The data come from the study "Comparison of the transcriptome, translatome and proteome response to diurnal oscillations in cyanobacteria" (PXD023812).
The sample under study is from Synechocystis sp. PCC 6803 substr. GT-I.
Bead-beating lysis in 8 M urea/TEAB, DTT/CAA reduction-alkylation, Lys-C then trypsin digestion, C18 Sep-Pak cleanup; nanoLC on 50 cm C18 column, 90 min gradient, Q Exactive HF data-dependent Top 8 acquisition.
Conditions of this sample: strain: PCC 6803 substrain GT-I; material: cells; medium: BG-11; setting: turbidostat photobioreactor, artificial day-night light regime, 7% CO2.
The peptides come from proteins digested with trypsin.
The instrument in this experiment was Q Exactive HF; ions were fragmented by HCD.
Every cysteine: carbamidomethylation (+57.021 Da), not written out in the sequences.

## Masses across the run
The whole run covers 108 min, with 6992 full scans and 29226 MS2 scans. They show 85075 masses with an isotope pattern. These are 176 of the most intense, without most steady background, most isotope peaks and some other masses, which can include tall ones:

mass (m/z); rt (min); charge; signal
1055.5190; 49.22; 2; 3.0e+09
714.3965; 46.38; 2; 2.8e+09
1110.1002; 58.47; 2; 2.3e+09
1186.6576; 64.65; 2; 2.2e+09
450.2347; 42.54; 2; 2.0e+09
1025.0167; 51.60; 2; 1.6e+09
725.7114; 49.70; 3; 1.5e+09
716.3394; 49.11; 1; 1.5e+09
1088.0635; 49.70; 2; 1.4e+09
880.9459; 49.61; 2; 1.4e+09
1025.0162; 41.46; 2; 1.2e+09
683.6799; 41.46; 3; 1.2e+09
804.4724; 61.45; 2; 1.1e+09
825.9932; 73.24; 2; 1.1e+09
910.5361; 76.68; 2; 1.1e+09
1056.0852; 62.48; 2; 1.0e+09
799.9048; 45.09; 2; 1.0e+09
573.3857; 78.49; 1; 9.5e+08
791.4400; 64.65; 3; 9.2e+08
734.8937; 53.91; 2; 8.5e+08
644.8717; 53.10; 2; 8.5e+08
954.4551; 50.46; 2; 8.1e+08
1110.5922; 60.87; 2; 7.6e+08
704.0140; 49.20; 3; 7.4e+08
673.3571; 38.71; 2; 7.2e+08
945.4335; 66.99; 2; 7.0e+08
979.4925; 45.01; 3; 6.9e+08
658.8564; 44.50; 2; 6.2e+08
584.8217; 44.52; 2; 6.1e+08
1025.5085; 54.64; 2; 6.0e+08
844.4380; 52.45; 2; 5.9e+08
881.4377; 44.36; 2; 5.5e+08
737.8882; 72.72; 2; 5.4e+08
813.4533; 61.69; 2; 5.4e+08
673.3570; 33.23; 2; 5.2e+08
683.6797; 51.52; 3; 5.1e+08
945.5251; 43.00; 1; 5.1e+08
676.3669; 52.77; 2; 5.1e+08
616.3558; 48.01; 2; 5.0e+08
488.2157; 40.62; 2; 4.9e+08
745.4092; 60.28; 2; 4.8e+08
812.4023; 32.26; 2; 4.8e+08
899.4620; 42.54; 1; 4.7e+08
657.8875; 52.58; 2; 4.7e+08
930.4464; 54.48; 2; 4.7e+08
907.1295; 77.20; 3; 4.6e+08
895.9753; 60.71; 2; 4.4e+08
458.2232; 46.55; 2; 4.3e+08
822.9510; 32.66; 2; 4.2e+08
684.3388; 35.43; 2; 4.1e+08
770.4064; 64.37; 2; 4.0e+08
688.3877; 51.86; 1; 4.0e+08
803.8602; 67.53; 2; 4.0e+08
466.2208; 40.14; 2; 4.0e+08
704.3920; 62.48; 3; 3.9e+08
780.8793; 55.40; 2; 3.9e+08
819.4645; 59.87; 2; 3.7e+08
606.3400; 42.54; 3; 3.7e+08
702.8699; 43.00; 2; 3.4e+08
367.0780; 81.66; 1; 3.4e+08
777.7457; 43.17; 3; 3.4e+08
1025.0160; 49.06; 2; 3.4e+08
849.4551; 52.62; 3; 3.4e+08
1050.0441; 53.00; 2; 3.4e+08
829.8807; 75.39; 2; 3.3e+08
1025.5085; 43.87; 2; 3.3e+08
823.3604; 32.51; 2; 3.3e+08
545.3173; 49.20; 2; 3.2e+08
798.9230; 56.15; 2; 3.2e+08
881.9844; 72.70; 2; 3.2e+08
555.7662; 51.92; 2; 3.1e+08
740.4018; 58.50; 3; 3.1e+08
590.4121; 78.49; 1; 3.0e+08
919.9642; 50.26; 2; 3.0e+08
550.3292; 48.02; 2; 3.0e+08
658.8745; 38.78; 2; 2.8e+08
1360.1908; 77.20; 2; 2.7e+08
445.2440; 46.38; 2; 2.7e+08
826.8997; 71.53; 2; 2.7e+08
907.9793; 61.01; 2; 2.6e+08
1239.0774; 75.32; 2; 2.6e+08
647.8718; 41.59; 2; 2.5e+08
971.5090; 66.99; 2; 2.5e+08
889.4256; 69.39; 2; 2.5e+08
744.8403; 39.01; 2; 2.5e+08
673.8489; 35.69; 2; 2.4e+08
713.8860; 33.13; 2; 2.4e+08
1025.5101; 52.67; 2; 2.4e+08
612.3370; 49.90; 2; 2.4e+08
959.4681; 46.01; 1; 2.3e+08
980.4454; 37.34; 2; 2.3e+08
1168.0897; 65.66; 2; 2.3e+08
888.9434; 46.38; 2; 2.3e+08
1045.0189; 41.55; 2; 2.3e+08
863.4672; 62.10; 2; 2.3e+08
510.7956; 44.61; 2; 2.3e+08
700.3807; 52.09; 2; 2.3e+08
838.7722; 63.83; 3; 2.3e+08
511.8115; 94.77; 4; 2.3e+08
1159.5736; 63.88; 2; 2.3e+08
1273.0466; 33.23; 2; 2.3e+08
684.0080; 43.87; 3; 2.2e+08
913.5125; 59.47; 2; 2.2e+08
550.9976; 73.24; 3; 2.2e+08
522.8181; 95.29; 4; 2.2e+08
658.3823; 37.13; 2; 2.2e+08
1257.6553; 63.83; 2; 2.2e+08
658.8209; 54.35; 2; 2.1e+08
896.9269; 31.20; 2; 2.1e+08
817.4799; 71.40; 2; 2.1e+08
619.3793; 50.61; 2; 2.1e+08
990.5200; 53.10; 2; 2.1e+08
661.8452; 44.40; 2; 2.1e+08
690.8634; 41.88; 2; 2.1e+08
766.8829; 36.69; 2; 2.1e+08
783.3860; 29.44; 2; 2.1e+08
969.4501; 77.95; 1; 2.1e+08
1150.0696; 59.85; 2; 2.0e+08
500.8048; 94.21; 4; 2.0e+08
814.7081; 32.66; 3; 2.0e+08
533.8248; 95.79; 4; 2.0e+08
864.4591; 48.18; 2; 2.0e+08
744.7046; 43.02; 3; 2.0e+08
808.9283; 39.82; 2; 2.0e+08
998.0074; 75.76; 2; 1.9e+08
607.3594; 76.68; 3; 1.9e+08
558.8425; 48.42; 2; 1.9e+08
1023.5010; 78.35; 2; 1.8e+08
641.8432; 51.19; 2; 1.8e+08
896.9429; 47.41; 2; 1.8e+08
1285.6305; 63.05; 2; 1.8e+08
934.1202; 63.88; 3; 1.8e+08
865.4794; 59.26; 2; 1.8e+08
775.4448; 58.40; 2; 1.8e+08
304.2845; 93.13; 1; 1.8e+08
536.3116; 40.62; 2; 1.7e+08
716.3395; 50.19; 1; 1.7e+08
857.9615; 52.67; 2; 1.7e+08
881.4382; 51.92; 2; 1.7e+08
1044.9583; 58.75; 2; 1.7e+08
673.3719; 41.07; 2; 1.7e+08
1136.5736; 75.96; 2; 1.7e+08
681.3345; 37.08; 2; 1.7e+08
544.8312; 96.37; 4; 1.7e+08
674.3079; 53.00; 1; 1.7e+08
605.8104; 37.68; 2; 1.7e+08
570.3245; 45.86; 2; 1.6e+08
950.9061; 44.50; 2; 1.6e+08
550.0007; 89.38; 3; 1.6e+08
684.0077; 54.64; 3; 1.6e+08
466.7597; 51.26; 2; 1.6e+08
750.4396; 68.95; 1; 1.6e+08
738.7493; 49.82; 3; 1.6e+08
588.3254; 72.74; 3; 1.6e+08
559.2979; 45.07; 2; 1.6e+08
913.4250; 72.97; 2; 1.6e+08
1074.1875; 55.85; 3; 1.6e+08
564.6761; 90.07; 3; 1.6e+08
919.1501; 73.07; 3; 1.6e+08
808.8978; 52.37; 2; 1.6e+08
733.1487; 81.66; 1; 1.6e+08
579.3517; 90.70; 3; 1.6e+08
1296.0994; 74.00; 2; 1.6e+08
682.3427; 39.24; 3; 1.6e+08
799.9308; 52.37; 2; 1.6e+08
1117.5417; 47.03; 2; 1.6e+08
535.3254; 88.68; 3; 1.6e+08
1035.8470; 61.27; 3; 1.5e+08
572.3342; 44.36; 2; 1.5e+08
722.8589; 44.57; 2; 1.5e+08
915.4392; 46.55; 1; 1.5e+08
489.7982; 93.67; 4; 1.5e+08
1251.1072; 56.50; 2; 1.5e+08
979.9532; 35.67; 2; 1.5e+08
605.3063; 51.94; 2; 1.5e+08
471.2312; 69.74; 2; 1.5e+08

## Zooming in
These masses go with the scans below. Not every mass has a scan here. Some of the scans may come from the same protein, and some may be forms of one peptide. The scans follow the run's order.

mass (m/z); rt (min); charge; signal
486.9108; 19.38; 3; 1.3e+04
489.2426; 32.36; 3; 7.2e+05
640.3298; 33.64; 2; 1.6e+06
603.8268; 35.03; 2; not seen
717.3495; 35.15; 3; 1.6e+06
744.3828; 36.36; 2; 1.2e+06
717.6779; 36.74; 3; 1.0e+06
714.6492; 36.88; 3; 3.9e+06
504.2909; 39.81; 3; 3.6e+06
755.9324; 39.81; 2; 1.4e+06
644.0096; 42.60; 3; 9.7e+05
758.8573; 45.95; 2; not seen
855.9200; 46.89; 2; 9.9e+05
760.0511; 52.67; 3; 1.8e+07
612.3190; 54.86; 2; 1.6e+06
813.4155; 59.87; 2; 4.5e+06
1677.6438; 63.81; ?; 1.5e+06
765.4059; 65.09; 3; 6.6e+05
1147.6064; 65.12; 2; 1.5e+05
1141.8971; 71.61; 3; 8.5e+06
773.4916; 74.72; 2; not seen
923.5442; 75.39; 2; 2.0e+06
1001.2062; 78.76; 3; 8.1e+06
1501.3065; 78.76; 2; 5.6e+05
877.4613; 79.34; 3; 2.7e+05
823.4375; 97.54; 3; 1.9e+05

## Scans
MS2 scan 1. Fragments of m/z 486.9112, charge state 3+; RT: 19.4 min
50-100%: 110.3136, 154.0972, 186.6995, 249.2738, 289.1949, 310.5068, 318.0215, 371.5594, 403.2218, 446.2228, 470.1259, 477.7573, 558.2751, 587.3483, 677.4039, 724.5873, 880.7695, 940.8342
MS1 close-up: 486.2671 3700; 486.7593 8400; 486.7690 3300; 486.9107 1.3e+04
Annotated peaks:
* 558.2751 = y9^2+
Peptide call: LTEDTRNPEEVR
Assignment confidence: 55%
Next best: other (confidence 45%)

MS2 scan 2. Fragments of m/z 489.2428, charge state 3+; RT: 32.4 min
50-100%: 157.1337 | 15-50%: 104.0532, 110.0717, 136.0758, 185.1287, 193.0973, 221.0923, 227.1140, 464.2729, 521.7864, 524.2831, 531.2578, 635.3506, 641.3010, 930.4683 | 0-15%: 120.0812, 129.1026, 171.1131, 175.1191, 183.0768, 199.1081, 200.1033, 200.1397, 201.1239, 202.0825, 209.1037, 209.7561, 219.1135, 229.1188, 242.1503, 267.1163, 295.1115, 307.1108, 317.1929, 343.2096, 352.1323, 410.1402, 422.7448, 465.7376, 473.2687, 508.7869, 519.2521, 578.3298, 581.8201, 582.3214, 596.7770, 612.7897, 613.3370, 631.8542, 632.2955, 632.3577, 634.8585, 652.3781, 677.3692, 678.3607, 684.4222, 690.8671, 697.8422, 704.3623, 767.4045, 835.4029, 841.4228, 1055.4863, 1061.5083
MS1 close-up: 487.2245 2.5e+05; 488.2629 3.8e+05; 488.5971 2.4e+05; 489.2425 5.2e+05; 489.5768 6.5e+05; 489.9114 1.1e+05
Annotated peaks: none made
Peptide call: unknown

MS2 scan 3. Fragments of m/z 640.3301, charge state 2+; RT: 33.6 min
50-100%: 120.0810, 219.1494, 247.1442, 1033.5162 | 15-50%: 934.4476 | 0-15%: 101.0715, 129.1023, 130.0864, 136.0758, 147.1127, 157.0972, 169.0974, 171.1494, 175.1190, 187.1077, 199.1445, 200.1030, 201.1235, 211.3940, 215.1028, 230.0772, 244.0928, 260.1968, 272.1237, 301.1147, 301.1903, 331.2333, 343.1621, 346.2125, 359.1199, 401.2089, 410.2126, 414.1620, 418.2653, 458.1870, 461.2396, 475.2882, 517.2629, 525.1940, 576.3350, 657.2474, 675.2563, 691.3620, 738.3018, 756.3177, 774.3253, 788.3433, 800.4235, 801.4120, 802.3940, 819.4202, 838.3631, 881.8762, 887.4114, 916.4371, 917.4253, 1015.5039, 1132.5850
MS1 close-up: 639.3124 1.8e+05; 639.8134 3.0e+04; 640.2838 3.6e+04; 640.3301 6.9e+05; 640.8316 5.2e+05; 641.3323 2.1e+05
Annotated peaks:
* 101.0715 = Imm-Q
* 120.0810 = Imm-F
* 129.1023 = y1-H2O
* 130.0864 = y1-NH3
* 147.1127 = y1
* 171.1494 = internal-VV-CO
* 187.1077 = internal-VD-CO
* 199.1445 = internal-VV
* 215.1028 = internal-VD
* 219.1494 = a2
* 244.0928 = internal-DQ
* 247.1442 = b2
* 260.1968 = y2
* 331.2333 = y3
* 343.1621 = internal-VDQ
* 346.2125 = b3
* 359.1199 = internal-DQD
* 401.2089 = y8-H2O^2+
* 410.2126 = y8^2+
* 418.2653 = y4
* 458.1870 = internal-VDQD
* 461.2396 = b4
* 475.2882 = y5
* 517.2629 = y10^2+
* 576.3350 = y6
* 691.3620 = y7
* 788.3433 = b7-NH3
* 801.4120 = y8-H2O
* 802.3940 = y8-NH3
* 819.4202 = y8
* 916.4371 = y9-H2O
* 917.4253 = y9-NH3
* 934.4476 = y9
* 1015.5039 = y10-H2O
* 1033.5162 = y10
* 1132.5850 = y11
Peptide call: FVVDQDTGSAIK
Assignment confidence: 99%

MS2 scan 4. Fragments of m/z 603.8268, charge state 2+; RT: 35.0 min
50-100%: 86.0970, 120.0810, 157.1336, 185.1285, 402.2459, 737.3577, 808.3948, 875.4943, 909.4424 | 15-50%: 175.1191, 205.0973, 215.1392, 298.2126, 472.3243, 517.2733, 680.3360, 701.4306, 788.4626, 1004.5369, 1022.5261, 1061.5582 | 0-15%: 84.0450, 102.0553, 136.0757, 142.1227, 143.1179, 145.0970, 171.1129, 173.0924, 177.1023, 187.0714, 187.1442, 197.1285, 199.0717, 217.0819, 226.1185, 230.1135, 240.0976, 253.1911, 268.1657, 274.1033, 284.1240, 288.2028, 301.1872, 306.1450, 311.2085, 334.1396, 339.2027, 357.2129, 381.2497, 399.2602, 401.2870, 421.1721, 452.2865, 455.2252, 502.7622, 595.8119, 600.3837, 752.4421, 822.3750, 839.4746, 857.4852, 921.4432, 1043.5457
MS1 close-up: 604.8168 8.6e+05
Annotated peaks:
* 86.0970 = Imm-L/I
* 136.0757 = Imm-Y
* 143.1179 = internal-VA-CO
* 145.0970 = internal-TA-CO
* 157.1336 = a2
* 171.1129 = internal-VA
* 173.0924 = internal-TA
* 175.1191 = y1
* 185.1285 = b2
* 187.1442 = internal-IT-CO
* 197.1285 = internal-IT-H2O
* 215.1392 = internal-IT
* 230.1135 = internal-TAG
* 298.2126 = b3
* 381.2497 = b4-H2O
* 399.2602 = b4
* 402.2459 = y4
* 452.2865 = b5-H2O
* 455.2252 = y9^2+
* 502.7622 = y10-H2O^2+
* 517.2733 = y5
* 680.3360 = y6
* 737.3577 = y7
* 808.3948 = y8
* 909.4424 = y9
* 1022.5261 = y10
Peptide call: AIITAGYN[+0.9840]GVAR
Assignment confidence: 99%

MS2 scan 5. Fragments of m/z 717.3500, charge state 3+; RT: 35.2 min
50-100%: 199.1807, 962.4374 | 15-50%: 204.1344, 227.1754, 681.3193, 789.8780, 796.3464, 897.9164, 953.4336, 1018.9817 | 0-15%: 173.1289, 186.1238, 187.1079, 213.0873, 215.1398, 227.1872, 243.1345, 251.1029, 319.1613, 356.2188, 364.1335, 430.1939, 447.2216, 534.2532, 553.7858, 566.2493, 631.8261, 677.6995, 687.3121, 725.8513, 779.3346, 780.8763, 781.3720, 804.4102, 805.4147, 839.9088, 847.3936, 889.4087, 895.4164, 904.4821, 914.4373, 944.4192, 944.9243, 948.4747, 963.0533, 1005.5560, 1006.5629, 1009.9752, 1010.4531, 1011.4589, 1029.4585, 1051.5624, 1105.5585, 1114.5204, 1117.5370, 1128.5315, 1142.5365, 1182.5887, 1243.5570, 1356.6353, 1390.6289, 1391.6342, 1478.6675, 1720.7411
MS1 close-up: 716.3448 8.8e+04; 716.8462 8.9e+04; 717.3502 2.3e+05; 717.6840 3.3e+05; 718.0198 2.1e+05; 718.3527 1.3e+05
Annotated peaks:
* 186.1238 = y2-H2O
* 187.1079 = y2-NH3
* 199.1807 = a2
* 204.1344 = y2
* 215.1398 = internal-IE-CO
* 227.1754 = b2
* 243.1345 = internal-IE
* 319.1613 = y3
* 356.2188 = b3
* 430.1939 = y4-NH3
* 447.2216 = y4
* 534.2532 = y5
* 681.3193 = y6
* 725.8513 = y13^2+
* 780.8763 = y14-H2O^2+
* 781.3720 = y14-NH3^2+
* 789.8780 = y14^2+
* 796.3464 = y7
* 847.3936 = y15^2+
* 889.4087 = y16-NH3^2+
* 895.4164 = y8
* 897.9164 = y16^2+
* 953.4336 = y17-H2O^2+
* 962.4374 = y17^2+
* 1009.9752 = y18-H2O^2+
* 1018.9817 = y18^2+
Peptide call: IIETDQGRLNDVDFSQDGK
Assignment confidence: 99%

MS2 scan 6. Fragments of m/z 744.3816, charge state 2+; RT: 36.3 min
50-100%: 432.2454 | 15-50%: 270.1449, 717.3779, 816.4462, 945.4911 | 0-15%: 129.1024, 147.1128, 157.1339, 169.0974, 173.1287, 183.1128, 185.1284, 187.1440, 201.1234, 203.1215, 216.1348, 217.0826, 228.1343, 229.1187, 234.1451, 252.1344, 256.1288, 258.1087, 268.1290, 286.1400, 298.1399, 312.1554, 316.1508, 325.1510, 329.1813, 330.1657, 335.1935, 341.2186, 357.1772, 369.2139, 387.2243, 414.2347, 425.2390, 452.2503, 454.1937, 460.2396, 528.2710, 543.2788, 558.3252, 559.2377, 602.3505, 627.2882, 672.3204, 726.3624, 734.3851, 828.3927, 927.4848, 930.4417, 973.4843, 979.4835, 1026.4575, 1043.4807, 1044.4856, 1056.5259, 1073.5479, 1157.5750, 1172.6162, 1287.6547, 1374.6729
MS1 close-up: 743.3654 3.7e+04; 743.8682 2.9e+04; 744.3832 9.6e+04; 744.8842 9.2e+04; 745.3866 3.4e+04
Annotated peaks:
* 129.1024 = y1-H2O
* 147.1128 = y1
* 173.1287 = a2
* 183.1128 = b2-H2O
* 201.1234 = b2
* 216.1348 = y2-H2O
* 228.1343 = internal-VQ
* 229.1187 = internal-EV
* 234.1451 = y2
* 258.1087 = internal-QE
* 286.1400 = internal-DGI
* 298.1399 = b3-H2O
* 316.1508 = b3
* 335.1935 = y3
* 357.1772 = internal-VQE
* 369.2139 = internal-GIPT
* 414.2347 = y4-H2O
* 432.2454 = y4
* 528.2710 = y10-H2O^2+
* 543.2788 = b5
* 602.3505 = y6
* 672.3204 = b6
* 717.3779 = y7
* 816.4462 = y8
* 927.4848 = y9-H2O
* 945.4911 = y9
* 1056.5259 = b10
* 1073.5479 = y10
* 1172.6162 = y11
* 1287.6547 = y12
* 1374.6729 = y13
Peptide call: LSS[+27.9949]VQEVDGIPTSK
Assignment confidence: 90%

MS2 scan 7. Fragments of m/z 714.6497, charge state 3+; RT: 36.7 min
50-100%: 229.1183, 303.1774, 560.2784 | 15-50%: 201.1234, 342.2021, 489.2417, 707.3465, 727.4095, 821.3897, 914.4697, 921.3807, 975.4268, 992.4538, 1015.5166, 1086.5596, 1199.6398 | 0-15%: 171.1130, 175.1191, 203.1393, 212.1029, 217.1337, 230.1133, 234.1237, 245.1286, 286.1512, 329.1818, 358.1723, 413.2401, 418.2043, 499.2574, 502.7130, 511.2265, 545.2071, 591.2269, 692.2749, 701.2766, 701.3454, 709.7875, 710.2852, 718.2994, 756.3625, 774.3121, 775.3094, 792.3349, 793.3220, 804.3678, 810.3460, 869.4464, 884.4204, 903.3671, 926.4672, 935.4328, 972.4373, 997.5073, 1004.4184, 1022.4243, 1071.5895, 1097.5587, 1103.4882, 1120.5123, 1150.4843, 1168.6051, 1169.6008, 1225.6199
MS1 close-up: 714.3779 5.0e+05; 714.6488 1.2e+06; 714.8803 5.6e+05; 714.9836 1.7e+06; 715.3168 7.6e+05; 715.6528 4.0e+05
Annotated peaks: none made
Peptide call: unassigned

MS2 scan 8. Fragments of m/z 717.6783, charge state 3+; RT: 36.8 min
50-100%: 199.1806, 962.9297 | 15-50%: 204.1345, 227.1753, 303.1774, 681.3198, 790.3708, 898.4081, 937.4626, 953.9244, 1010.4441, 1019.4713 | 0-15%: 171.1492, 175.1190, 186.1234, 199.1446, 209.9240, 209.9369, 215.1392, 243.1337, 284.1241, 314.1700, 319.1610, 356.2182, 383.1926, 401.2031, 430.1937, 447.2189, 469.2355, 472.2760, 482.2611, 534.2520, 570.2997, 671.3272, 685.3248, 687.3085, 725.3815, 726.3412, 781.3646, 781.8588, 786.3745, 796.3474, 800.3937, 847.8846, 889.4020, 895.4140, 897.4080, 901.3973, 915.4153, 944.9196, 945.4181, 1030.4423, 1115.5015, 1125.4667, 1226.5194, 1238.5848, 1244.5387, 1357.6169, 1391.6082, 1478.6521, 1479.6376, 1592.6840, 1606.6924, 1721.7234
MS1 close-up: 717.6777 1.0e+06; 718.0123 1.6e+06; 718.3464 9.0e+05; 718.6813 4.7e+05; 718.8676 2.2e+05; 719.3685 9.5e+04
Relative to scan 5, the neutral mass is about 0.98 Da heavier. The peaks in common include scan 5's b3, y2, y3, y4, y5, y6, y7 and y8. Shifted by that mass, divided by the ion's charge: scan 5's y13^2+ to 726.3412, y14^2+ to 790.3708, y15^2+ to 847.8846, y16^2+ to 898.4081, y17^2+ to 962.9297.
Annotated peaks:
* 186.1234 = y2-H2O
* 199.1806 = a2
* 204.1345 = y2
* 215.1392 = internal-IE-CO
* 227.1753 = b2
* 243.1337 = internal-IE
* 319.1610 = y3
* 356.2182 = b3
* 430.1937 = y4-NH3
* 447.2189 = y4
* 534.2520 = y5
* 681.3198 = y6
* 726.3412 = y13^2+
* 781.3646 = y14-H2O^2+
* 781.8588 = y14-NH3^2+
* 790.3708 = y14^2+
* 796.3474 = y7
* 800.3937 = b14-H2O^2+
* 847.8846 = y15^2+
* 889.4020 = y16-H2O^2+
* 895.4140 = y8
* 898.4081 = y16^2+
* 953.9244 = y17-H2O^2+
* 962.9297 = y17^2+
* 1010.4441 = y9
* 1019.4713 = y18^2+
* 1125.4667 = y10
Peptide call: IIETDQGRLN[+0.9840]DVDFSQDGK
Assignment confidence: 99%

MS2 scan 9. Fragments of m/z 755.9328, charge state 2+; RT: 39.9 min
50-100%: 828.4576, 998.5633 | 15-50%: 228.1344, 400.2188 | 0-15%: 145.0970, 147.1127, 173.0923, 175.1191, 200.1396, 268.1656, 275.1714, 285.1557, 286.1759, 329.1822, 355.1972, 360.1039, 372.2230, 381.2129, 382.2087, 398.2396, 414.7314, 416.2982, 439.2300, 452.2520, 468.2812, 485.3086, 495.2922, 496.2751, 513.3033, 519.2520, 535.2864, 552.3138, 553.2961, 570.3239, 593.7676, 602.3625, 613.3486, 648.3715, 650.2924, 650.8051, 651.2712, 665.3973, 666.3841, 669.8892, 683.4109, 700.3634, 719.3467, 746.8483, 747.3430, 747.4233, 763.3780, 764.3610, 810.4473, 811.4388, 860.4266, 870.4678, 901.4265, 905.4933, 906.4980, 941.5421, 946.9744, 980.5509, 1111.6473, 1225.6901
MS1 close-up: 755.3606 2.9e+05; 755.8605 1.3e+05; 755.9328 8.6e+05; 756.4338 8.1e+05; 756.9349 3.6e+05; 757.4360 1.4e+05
Annotated peaks:
* 145.0970 = a2
* 147.1127 = y1
* 173.0923 = b2
* 200.1396 = internal-IN-CO
* 228.1344 = internal-IN
* 268.1656 = b3-H2O
* 285.1557 = internal-NIG
* 286.1759 = b3
* 329.1822 = internal-TIN
* 372.2230 = a4
* 382.2087 = b4-H2O
* 398.2396 = internal-INIG
* 400.2188 = b4
* 414.7314 = y7^2+
* 416.2982 = y3
* 485.3086 = a5
* 495.2922 = b5-H2O
* 496.2751 = b5-NH3
* 513.3033 = b5
* 552.3138 = b6-H2O
* 553.2961 = b6-NH3
* 570.3239 = b6
* 602.3625 = y5
* 613.3486 = y11^2+
* 665.3973 = b7-H2O
* 666.3841 = b7-NH3
* 669.8892 = y12^2+
* 683.4109 = b7
* 747.4233 = precursor-NH3^2+
* 810.4473 = y7-H2O
* 811.4388 = y7-NH3
* 828.4576 = y7
* 941.5421 = y8
* 998.5633 = y9
* 1111.6473 = y10
* 1225.6901 = y11
Peptide call: ATINIGIPEADRIK
Assignment confidence: 99%

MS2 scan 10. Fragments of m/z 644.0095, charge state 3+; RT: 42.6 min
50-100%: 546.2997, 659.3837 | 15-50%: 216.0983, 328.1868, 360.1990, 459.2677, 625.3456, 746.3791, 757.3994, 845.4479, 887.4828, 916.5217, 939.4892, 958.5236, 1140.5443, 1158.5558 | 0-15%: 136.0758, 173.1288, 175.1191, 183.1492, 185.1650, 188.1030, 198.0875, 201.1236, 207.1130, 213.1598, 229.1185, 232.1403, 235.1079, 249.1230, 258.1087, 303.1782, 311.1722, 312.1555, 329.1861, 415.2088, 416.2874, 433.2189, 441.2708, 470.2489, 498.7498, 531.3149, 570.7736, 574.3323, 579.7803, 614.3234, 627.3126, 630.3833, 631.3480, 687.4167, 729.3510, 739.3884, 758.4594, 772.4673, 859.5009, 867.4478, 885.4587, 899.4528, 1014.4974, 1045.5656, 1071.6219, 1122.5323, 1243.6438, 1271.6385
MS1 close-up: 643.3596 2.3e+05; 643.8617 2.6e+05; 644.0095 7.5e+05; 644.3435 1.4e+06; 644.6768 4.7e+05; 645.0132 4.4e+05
Annotated peaks:
* 173.1288 = internal-SI-CO
* 175.1191 = y1
* 201.1236 = internal-SI
* 232.1403 = y2
* 249.1230 = a2
* 258.1087 = internal-QE
* 303.1782 = y3
* 360.1990 = y4
* 415.2088 = b3-H2O
* 433.2189 = b3
* 459.2677 = y5
* 498.7498 = b8-H2O^2+
* 546.2997 = y6
* 570.7736 = b10-H2O^2+
* 579.7803 = b10^2+
* 625.3456 = b5-H2O
* 627.3126 = b11-H2O^2+
* 659.3837 = y7
* 739.3884 = b6-H2O
* 757.3994 = b6
* 772.4673 = y8
* 859.5009 = y9
* 867.4478 = b7-H2O
* 885.4587 = b7
* 916.5217 = y10
* 1014.4974 = b8
* 1045.5656 = y11
* 1140.5443 = b10-H2O
* 1158.5558 = b10
* 1243.6438 = a11
* 1271.6385 = b11
Peptide call: EFRPLNQEGSILSVGAGR
Assignment confidence: 99%

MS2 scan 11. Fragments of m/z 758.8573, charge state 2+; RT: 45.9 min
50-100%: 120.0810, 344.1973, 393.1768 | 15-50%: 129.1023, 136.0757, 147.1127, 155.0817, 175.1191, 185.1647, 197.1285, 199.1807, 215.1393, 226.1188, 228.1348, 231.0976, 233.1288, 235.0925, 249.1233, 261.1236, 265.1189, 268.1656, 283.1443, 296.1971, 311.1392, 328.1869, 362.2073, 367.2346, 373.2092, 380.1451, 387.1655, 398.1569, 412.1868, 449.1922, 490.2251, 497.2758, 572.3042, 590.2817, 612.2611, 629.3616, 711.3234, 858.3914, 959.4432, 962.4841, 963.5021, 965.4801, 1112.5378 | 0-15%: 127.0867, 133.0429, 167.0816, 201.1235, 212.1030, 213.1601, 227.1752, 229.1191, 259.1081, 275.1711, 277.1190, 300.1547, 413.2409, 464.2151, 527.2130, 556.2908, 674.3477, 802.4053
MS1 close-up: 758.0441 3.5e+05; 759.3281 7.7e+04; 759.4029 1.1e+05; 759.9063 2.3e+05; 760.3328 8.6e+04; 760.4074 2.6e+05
Annotated peaks:
* 120.0810 = Imm-F
* 129.1023 = y1-H2O
* 136.0757 = Imm-Y
* 147.1127 = y1
* 249.1233 = a2
* 259.1081 = b2-H2O
* 277.1190 = b2
* 387.1655 = b3-H2O
* 490.2251 = y5
* 674.3477 = y7
* 802.4053 = y8
* 1112.5378 = y10
Peptide call: EFQFYQAIGNDGK
Assignment confidence: 99%

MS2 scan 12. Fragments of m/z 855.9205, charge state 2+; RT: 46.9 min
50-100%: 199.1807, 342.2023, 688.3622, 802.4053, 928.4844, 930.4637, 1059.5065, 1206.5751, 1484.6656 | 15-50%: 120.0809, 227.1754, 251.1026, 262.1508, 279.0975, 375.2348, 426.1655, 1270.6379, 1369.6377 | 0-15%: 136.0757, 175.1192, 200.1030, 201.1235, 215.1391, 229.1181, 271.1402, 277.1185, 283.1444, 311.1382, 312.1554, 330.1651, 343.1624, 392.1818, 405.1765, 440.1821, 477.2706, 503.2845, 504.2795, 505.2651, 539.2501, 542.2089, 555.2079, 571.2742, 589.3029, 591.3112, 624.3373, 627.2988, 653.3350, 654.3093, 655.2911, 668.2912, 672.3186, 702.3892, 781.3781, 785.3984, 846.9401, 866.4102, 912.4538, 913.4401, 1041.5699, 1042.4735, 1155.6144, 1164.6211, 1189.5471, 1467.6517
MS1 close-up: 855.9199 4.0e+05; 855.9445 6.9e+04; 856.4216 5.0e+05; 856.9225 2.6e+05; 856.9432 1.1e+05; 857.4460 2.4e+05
Annotated peaks:
* 120.0809 = Imm-F
* 136.0757 = Imm-Y
* 175.1192 = y1
* 199.1807 = a2
* 201.1235 = internal-LS
* 227.1754 = b2
* 229.1181 = internal-ID
* 251.1026 = internal-DY-CO
* 262.1508 = y2
* 277.1185 = internal-FE
* 279.0975 = internal-DY
* 283.1444 = internal-YF-CO
* 311.1382 = internal-YF
* 312.1554 = internal-SEL-H2O
* 330.1651 = internal-SEL
* 342.2023 = b3
* 375.2348 = y3
* 392.1818 = internal-IDY
* 405.1765 = internal-FEQ
* 426.1655 = internal-DYF
* 440.1821 = internal-YFE
* 477.2706 = a4
* 504.2795 = y4
* 505.2651 = b4
* 539.2501 = internal-IDYF
* 555.2079 = internal-DYFE
* 591.3112 = y5
* 688.3622 = y6
* 781.3781 = b6
* 802.4053 = y7
* 912.4538 = y8-H2O
* 913.4401 = y8-NH3
* 930.4637 = y8
* 1042.4735 = y9-NH3
* 1059.5065 = y9
* 1189.5471 = b10-H2O
* 1206.5751 = y10
* 1369.6377 = y11
* 1484.6656 = y12
Peptide call: LIDYFEQNPSELSR
Assignment confidence: 99%

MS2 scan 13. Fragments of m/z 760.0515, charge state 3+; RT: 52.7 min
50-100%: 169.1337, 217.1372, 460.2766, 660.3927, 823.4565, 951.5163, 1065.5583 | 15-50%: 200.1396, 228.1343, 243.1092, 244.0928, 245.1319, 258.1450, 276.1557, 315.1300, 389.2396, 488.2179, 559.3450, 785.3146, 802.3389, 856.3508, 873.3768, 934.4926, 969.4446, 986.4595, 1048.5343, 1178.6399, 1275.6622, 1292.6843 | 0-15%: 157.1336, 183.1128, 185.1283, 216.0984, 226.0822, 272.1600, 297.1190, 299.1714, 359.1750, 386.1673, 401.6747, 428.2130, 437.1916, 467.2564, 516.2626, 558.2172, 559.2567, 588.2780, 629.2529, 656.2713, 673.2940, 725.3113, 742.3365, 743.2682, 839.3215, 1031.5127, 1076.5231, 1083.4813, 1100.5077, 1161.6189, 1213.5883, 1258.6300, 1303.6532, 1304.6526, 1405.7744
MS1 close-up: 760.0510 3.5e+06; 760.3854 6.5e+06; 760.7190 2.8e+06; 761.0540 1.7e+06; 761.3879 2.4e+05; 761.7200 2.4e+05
Annotated peaks:
* 157.1336 = internal-AI-CO
* 185.1283 = internal-AI
* 200.1396 = internal-IN-CO
* 216.0984 = internal-NE-CO
* 217.1372 = a2
* 226.0822 = internal-NE-H2O
* 228.1343 = internal-IN
* 243.1092 = internal-NQ
* 244.0928 = internal-NE
* 245.1319 = b2
* 258.1450 = y2-H2O
* 272.1600 = internal-TVA
* 276.1557 = y2
* 297.1190 = internal-NEA-H2O
* 299.1714 = internal-AIN
* 315.1300 = internal-NEA
* 359.1750 = b3
* 386.1673 = internal-ANEA
* 389.2396 = y3
* 428.2130 = internal-NEAI
* 460.2766 = y4
* 467.2564 = y8-H2O^2+
* 488.2179 = b4
* 559.2567 = b5
* 559.3450 = y5
* 656.2713 = b6-NH3
* 660.3927 = y6
* 673.2940 = b6
* 785.3146 = b7-NH3
* 802.3389 = b7
* 823.4565 = y7
* 856.3508 = b8-NH3
* 873.3768 = b8
* 934.4926 = y8-NH3
* 951.5163 = y8
* 986.4595 = b9
* 1048.5343 = y9-NH3
* 1065.5583 = y9
* 1083.4813 = b10-NH3
* 1100.5077 = b10
* 1161.6189 = y10-NH3
* 1178.6399 = y10
* 1213.5883 = b11
* 1275.6622 = y11-NH3
* 1292.6843 = y11
* 1405.7744 = y12
Peptide call: LMNEANEAINLNQYTVALEK
Assignment confidence: 99%

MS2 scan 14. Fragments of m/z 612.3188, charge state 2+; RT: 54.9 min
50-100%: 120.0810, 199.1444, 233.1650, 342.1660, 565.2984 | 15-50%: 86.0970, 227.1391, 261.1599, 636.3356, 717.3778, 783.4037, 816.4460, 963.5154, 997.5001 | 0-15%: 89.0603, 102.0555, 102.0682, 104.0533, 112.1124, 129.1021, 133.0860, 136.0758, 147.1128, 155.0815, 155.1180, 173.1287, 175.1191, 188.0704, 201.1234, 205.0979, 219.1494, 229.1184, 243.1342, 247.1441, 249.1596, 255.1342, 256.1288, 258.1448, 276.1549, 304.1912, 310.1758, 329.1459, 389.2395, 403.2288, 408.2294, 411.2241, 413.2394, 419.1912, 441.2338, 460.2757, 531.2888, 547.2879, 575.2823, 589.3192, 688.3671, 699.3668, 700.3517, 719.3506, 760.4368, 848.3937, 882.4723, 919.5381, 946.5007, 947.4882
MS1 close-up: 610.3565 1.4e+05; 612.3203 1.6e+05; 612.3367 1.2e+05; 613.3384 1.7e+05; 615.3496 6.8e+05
Annotated peaks:
* 86.0970 = Imm-L/I
* 120.0810 = Imm-F
* 129.1021 = y1-H2O
* 136.0758 = Imm-Y
* 147.1128 = y1
* 155.0815 = internal-PG
* 199.1444 = a2
* 201.1234 = internal-LD-CO
* 219.1494 = internal-VF-CO
* 227.1391 = b2
* 229.1184 = internal-LD
* 247.1441 = internal-VF
* 256.1288 = internal-PGT
* 310.1758 = y2
* 342.1660 = b3
* 411.2241 = y3
* 413.2394 = a4
* 419.1912 = internal-PGTY
* 441.2338 = b4
* 547.2879 = y5-H2O
* 565.2984 = y5
* 636.3356 = y6
* 783.4037 = y7
* 882.4723 = y8
* 997.5001 = y9
Peptide call: [+26.0157]-SLDVFAPGTYK
Assignment confidence: 85%
Next best: other (confidence 15%)

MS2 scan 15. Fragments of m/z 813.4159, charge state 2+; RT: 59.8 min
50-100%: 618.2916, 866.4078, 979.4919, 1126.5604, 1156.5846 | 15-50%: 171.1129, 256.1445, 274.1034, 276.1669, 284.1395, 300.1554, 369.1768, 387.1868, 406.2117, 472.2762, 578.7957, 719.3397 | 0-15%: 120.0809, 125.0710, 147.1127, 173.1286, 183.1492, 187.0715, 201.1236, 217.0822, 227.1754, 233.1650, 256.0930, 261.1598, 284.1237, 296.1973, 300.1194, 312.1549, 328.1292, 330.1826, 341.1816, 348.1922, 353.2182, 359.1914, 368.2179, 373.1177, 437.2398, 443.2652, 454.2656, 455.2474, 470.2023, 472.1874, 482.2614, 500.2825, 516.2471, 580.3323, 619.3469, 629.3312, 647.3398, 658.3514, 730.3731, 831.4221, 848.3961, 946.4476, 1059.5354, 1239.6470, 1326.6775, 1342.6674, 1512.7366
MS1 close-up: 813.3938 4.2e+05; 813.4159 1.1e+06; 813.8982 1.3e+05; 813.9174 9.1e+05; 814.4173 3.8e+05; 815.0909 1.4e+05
Annotated peaks:
* 120.0809 = Imm-F
* 147.1127 = y1
* 171.1129 = b2
* 173.1286 = internal-SI-CO
* 187.0715 = internal-GE
* 201.1236 = internal-SI
* 217.0822 = internal-ES
* 233.1650 = internal-IF-CO
* 256.0930 = internal-GES-H2O
* 261.1598 = internal-IF
* 274.1034 = internal-GES
* 300.1554 = b3
* 330.1826 = internal-SIF-H2O
* 348.1922 = internal-SIF
* 359.1914 = a4
* 369.1768 = b4-H2O
* 373.1177 = internal-PN[+0.9840]C
* 387.1868 = b4
* 406.2117 = y3
* 472.1874 = internal-PN[+0.9840]CV
* 482.2614 = b5-H2O
* 618.2916 = y5
* 619.3469 = a6
* 629.3312 = b6-H2O
* 647.3398 = b6
* 719.3397 = y6
* 848.3961 = y7-H2O
* 866.4078 = y7
* 979.4919 = y8
* 1126.5604 = y9
* 1239.6470 = y10
* 1326.6775 = y11
* 1512.7366 = y13
Peptide call: IGESIFLFTPN[+0.9840]CVK
Assignment confidence: 98%

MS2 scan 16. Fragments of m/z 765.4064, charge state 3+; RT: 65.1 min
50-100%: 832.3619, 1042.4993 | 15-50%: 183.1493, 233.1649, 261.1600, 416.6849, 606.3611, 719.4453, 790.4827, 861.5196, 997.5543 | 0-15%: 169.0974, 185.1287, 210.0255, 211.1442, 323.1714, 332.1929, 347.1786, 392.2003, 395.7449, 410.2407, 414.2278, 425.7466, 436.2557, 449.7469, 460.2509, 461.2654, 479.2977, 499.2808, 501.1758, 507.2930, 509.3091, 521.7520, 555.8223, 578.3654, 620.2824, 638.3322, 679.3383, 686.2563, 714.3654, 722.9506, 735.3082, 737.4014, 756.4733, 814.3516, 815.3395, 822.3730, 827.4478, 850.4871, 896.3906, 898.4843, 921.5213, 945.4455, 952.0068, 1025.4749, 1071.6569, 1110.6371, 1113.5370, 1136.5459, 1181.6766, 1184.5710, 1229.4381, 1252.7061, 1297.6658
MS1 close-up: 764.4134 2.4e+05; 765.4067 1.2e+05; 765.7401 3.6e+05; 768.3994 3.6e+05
Annotated peaks:
* 169.0974 = internal-AP
* 183.1493 = internal-PI-CO
* 185.1287 = internal-AI
* 211.1442 = internal-PI
* 233.1649 = a2
* 261.1600 = b2
* 323.1714 = internal-PPGA
* 332.1929 = y3
* 392.2003 = b3
* 410.2407 = internal-PGAIA
* 416.6849 = y7^2+
* 436.2557 = internal-PPGAI
* 460.2509 = y4
* 501.1758 = internal-PDCQ
* 507.2930 = internal-PPGAIA
* 509.3091 = internal-PGAIAV
* 521.7520 = y9^2+
* 620.2824 = y5
* 686.2563 = internal-PDCQGQ
* 714.3654 = b7
* 735.3082 = y6
* 814.3516 = y7-H2O
* 815.3395 = y7-NH3
* 827.4478 = b8
* 832.3619 = y7
* 898.4843 = b9
* 945.4455 = y8
* 952.0068 = y19^2+
* 997.5543 = b10
* 1025.4749 = y9-NH3
* 1042.4993 = y9
* 1110.6371 = b11
* 1113.5370 = y10
* 1181.6766 = b12
* 1184.5710 = y11
* 1252.7061 = b13
* 1297.6658 = y12
Peptide call: FLMPPGAIAVLAAPIPDCQGQK
Assignment confidence: 99%

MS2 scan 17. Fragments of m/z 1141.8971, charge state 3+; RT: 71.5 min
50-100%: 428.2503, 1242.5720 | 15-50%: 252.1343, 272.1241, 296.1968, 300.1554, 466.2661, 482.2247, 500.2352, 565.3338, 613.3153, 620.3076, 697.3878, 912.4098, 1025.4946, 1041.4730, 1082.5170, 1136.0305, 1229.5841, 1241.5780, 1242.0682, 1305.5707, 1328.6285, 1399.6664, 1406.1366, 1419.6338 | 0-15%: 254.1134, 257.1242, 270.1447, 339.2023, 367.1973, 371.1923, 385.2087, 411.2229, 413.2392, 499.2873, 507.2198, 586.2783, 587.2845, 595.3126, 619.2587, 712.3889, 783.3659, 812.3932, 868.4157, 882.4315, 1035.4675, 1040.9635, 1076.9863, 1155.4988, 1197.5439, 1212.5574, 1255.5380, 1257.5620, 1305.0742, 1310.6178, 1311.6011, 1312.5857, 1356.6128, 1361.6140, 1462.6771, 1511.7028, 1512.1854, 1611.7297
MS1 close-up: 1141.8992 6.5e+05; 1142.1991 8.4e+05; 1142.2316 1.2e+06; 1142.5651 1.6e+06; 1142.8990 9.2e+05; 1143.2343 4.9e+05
Annotated peaks:
* 252.1343 = internal-APT-H2O
* 257.1242 = internal-NAA
* 270.1447 = internal-APT
* 296.1968 = internal-PVV
* 300.1554 = internal-ELG
* 367.1973 = internal-PTAP
* 411.2229 = y4-NH3
* 428.2503 = y4
* 466.2661 = internal-PTAPV
* 499.2873 = y5
* 507.2198 = b4
* 565.3338 = internal-PTAPVV
* 620.3076 = b5
* 697.3878 = y7
* 783.3659 = b6
* 912.4098 = b7
* 1025.4946 = b8
* 1082.5170 = b9
* 1212.5574 = b10-NH3
* 1229.5841 = b10
Peptide call: SYQQLYELGFVASPFEGPTPTGTNAAPTAPVVN
Assignment confidence: 90%

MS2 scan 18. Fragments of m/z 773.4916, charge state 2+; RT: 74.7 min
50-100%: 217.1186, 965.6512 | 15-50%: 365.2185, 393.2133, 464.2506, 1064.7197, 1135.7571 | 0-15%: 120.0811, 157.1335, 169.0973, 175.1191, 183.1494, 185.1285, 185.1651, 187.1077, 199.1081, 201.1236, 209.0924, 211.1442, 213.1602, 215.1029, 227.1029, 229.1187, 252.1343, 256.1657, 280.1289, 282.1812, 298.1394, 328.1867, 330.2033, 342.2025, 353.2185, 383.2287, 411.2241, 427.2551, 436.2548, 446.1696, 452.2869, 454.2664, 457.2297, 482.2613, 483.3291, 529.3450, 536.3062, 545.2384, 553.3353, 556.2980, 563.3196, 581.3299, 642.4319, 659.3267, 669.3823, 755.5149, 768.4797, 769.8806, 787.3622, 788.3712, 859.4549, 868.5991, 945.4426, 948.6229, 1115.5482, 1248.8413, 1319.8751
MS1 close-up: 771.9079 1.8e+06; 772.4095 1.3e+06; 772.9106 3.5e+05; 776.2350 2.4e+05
Annotated peaks:
* 157.1335 = internal-AL-CO
* 169.0973 = internal-PA
* 175.1191 = y1
* 183.1494 = internal-PL-CO
* 185.1285 = internal-AL
* 199.1081 = a2
* 209.0924 = b2-H2O
* 211.1442 = internal-PL
* 227.1029 = b2
* 256.1657 = internal-ALA
* 280.1289 = b3-H2O
* 282.1812 = internal-PAL
* 298.1394 = b3
* 353.2185 = internal-PALA
* 383.2287 = a4
* 393.2133 = b4-H2O
* 411.2241 = b4
* 452.2869 = internal-PALAV
* 454.2664 = a5
* 464.2506 = b5-H2O
* 482.2613 = b5
* 483.3291 = y8^2+
* 529.3450 = y4
* 553.3353 = a6
* 563.3196 = b6-H2O
* 581.3299 = b6
* 642.4319 = y5
* 755.5149 = y6
* 868.5991 = y7
* 948.6229 = y8-NH3
* 965.6512 = y8
* 1064.7197 = y9
* 1135.7571 = y10
* 1248.8413 = y11
* 1319.8751 = y12
Peptide call: EPALAVPLLLQIIR
Assignment confidence: 99%

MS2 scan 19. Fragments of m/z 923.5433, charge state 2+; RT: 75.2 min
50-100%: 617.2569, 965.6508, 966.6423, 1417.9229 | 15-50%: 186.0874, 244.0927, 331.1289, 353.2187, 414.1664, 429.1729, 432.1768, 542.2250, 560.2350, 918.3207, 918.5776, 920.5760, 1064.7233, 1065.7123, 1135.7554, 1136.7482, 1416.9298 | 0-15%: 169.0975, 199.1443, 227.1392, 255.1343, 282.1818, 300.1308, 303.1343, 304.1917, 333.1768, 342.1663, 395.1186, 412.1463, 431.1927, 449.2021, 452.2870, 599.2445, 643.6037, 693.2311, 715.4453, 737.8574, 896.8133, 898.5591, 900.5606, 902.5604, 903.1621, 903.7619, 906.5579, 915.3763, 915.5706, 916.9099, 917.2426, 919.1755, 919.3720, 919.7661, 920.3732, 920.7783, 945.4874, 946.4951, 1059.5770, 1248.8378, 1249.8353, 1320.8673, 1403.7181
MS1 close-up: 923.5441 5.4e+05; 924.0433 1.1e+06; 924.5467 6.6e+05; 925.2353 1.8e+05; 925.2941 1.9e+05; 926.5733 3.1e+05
Annotated peaks:
* 186.0874 = b2
* 282.1818 = internal-PAL
* 300.1308 = b3
* 353.2187 = internal-PALA
* 412.1463 = b4-NH3
* 429.1729 = b4
* 452.2870 = internal-PALAV
* 966.6423 = y8
* 1065.7123 = y9
* 1136.7482 = y10
* 1249.8353 = y11
* 1320.8673 = y12
* 1417.9229 = y13
Peptide call: ANNEPALAVPLLLQ[+0.9840]IIR
Assignment confidence: 90%

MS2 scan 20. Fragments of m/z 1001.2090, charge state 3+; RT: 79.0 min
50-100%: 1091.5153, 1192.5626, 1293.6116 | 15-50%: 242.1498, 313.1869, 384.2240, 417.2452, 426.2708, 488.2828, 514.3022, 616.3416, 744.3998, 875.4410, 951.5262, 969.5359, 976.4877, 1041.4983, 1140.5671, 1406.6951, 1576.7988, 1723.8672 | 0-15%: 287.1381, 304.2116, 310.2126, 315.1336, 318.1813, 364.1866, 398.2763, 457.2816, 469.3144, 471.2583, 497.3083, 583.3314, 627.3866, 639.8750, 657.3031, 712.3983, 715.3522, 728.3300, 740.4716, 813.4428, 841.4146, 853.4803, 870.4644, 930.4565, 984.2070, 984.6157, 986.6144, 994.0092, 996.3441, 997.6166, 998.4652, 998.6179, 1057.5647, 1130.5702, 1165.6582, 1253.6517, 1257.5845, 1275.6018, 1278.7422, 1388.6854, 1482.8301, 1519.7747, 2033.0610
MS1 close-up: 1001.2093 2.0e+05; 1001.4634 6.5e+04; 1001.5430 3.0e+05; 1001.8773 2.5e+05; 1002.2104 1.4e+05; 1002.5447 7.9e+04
Annotated peaks:
* 242.1498 = b3
* 287.1381 = y2-NH3
* 310.2126 = internal-PVI
* 313.1869 = b4
* 318.1813 = internal-IFG
* 364.1866 = y6-NH3^2+
* 398.2763 = a5
* 417.2452 = y3
* 426.2708 = b5
* 457.2816 = internal-PVIF
* 469.3144 = a6
* 471.2583 = y4-NH3
* 488.2828 = y4
* 497.3083 = b6
* 514.3022 = internal-PVIFG
* 616.3416 = y5
* 627.3866 = internal-PVIFGI
* 712.3983 = b8
* 744.3998 = y6
* 813.4428 = b9
* 870.4644 = b10
* 875.4410 = y7
* 951.5262 = b11-H2O
* 969.5359 = b11
* 976.4877 = y8
* 1057.5647 = y19-H2O^2+
* 1091.5153 = y9
* 1165.6582 = b13
* 1192.5626 = y10
* 1275.6018 = y11-H2O
* 1278.7422 = b14
* 1293.6116 = y11
* 1388.6854 = y12-H2O
* 1406.6951 = y12
* 1482.8301 = b16
* 1519.7747 = y13
* 1576.7988 = y14
* 1723.8672 = y15
* 2033.0610 = y18
Peptide call: GIAAIASQTGVPVIFGILTTDTMQQALER
Assignment confidence: 99%

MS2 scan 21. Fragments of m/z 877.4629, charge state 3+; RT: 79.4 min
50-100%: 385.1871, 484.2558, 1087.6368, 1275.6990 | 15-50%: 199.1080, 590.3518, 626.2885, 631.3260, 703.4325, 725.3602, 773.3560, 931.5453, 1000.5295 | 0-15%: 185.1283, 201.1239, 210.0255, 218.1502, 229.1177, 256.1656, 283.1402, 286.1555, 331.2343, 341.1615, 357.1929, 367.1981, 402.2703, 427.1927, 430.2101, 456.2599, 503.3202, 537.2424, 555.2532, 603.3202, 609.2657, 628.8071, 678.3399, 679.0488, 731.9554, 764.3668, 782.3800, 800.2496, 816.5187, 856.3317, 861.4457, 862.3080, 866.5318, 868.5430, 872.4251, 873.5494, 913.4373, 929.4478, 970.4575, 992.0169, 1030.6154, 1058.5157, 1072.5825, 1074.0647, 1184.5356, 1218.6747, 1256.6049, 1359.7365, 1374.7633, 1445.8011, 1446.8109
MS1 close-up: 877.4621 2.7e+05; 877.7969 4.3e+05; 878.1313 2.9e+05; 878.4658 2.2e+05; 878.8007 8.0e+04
Annotated peaks:
* 185.1283 = internal-AI
* 199.1080 = b2
* 201.1239 = y2-NH3
* 218.1502 = y2
* 229.1177 = internal-DL
* 256.1656 = internal-AIA
* 283.1402 = internal-PGQ
* 286.1555 = internal-WV
* 331.2343 = y3
* 357.1929 = a3
* 385.1871 = b3
* 402.2703 = y4
* 427.1927 = internal-PGQGS
* 430.2101 = internal-FPGQ
* 456.2599 = a4
* 484.2558 = b4
* 503.3202 = y5
* 555.2532 = internal-PGQGSQ
* 590.3518 = y6
* 631.3260 = b5
* 703.4325 = y7
* 816.5187 = y8
* 931.5453 = y9
* 992.0169 = y21-NH3^2+
* 1000.5295 = y21^2+
* 1030.6154 = y10
* 1074.0647 = y22^2+
* 1087.6368 = y11
* 1218.6747 = y12
* 1256.6049 = b12
* 1275.6990 = y13
* 1374.7633 = y14
* 1445.8011 = y15
* 1446.8109 = y15 13C
Peptide call: [+26.0157]-TAWVFPGQGSQAVGMGVDLLSTAIAK
Assignment confidence: 85%
Next best: other (confidence 15%)

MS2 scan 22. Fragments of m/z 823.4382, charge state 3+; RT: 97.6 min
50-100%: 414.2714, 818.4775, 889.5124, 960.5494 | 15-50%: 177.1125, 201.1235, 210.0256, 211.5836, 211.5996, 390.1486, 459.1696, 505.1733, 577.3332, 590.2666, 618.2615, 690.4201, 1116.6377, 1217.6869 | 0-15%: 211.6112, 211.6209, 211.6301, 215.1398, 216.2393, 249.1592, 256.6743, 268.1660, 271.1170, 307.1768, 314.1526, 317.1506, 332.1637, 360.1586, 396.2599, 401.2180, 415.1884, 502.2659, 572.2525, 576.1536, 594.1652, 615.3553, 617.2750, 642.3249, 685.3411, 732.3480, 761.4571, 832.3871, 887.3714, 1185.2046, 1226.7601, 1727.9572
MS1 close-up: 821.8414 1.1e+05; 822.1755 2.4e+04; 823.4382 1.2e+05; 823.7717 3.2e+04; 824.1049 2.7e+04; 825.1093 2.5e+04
Annotated peaks: none made
Peptide call: none found

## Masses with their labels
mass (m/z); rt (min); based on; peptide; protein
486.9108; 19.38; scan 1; LTEDTRNPEEVR (uncertain); ndhJ, if the peptide is right
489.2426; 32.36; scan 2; unknown; -
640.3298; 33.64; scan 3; FVVDQDTGSAIK; mltA
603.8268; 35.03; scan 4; AIITAGYN[+0.9840]GVAR; slr1410
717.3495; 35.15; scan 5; IIETDQGRLNDVDFSQDGK; slr1410
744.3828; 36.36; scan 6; LSS[+27.9949]VQEVDGIPTSK; mrgA
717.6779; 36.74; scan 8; IIETDQGRLN[+0.9840]DVDFSQDGK; slr1410
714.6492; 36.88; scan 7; unknown; -
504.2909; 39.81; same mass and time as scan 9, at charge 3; ATINIGIPEADRIK; mrgA
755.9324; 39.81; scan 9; ATINIGIPEADRIK; mrgA
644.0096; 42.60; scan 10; EFRPLNQEGSILSVGAGR; Slr1160 protein (P74233)
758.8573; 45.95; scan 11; EFQFYQAIGNDGK; mltA
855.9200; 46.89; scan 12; LIDYFEQNPSELSR; mltA
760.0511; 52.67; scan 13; LMNEANEAINLNQYTVALEK; Slr1160 protein (P74233)
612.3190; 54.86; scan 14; [+26.0157]-SLDVFAPGTYK; mrgA
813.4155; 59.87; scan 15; IGESIFLFTPN[+0.9840]CVK; sepF
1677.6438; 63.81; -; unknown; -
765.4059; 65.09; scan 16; FLMPPGAIAVLAAPIPDCQGQK; mltA
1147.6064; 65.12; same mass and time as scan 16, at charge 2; FLMPPGAIAVLAAPIPDCQGQK; mltA
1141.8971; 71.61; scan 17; SYQQLYELGFVASPFEGPTPTGTNAAPTAPVVN; Slr1160 protein (P74233)
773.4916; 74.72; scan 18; EPALAVPLLLQIIR; Slr1160 protein (P74233)
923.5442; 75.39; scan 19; ANNEPALAVPLLLQ[+0.9840]IIR; Slr1160 protein (P74233)
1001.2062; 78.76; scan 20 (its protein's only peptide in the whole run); GIAAIASQTGVPVIFGILTTDTMQQALER; ribH (rests on one peptide)
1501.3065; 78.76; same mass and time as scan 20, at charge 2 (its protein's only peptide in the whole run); GIAAIASQTGVPVIFGILTTDTMQQALER; ribH (rests on one peptide)
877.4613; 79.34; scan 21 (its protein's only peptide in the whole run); [+26.0157]-TAWVFPGQGSQAVGMGVDLLSTAIAK; fabD (rests on one peptide)
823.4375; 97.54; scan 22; unknown; -

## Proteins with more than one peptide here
- Scans 3, 11, 12 and 16: 4 peptides of peptidoglycan lytic exotransglycosylase (mltA, Q55666). These scans cover residues 120-132, 259-272, 311-332 and 338-349 of its 383 residues.
- Scans 4, 5 and 8: 2 peptides of Uncharacterized WD repeat-containing protein slr1410 (slr1410, P73595). These scans cover residues 114-125 and 217-235 of its 334 residues.
- Scans 6, 9 and 14: 3 peptides of Protein MrgA (mrgA, P73321). These scans cover residues 2-15, 73-83 and 88-101 of its 156 residues.
- Scans 10, 13, 17, 18 and 19: 5 peptides of Slr1160 protein (slr1160, P74233). These scans cover residues 49-66, 68-87, 144-160 and 172-204 of its 204 residues.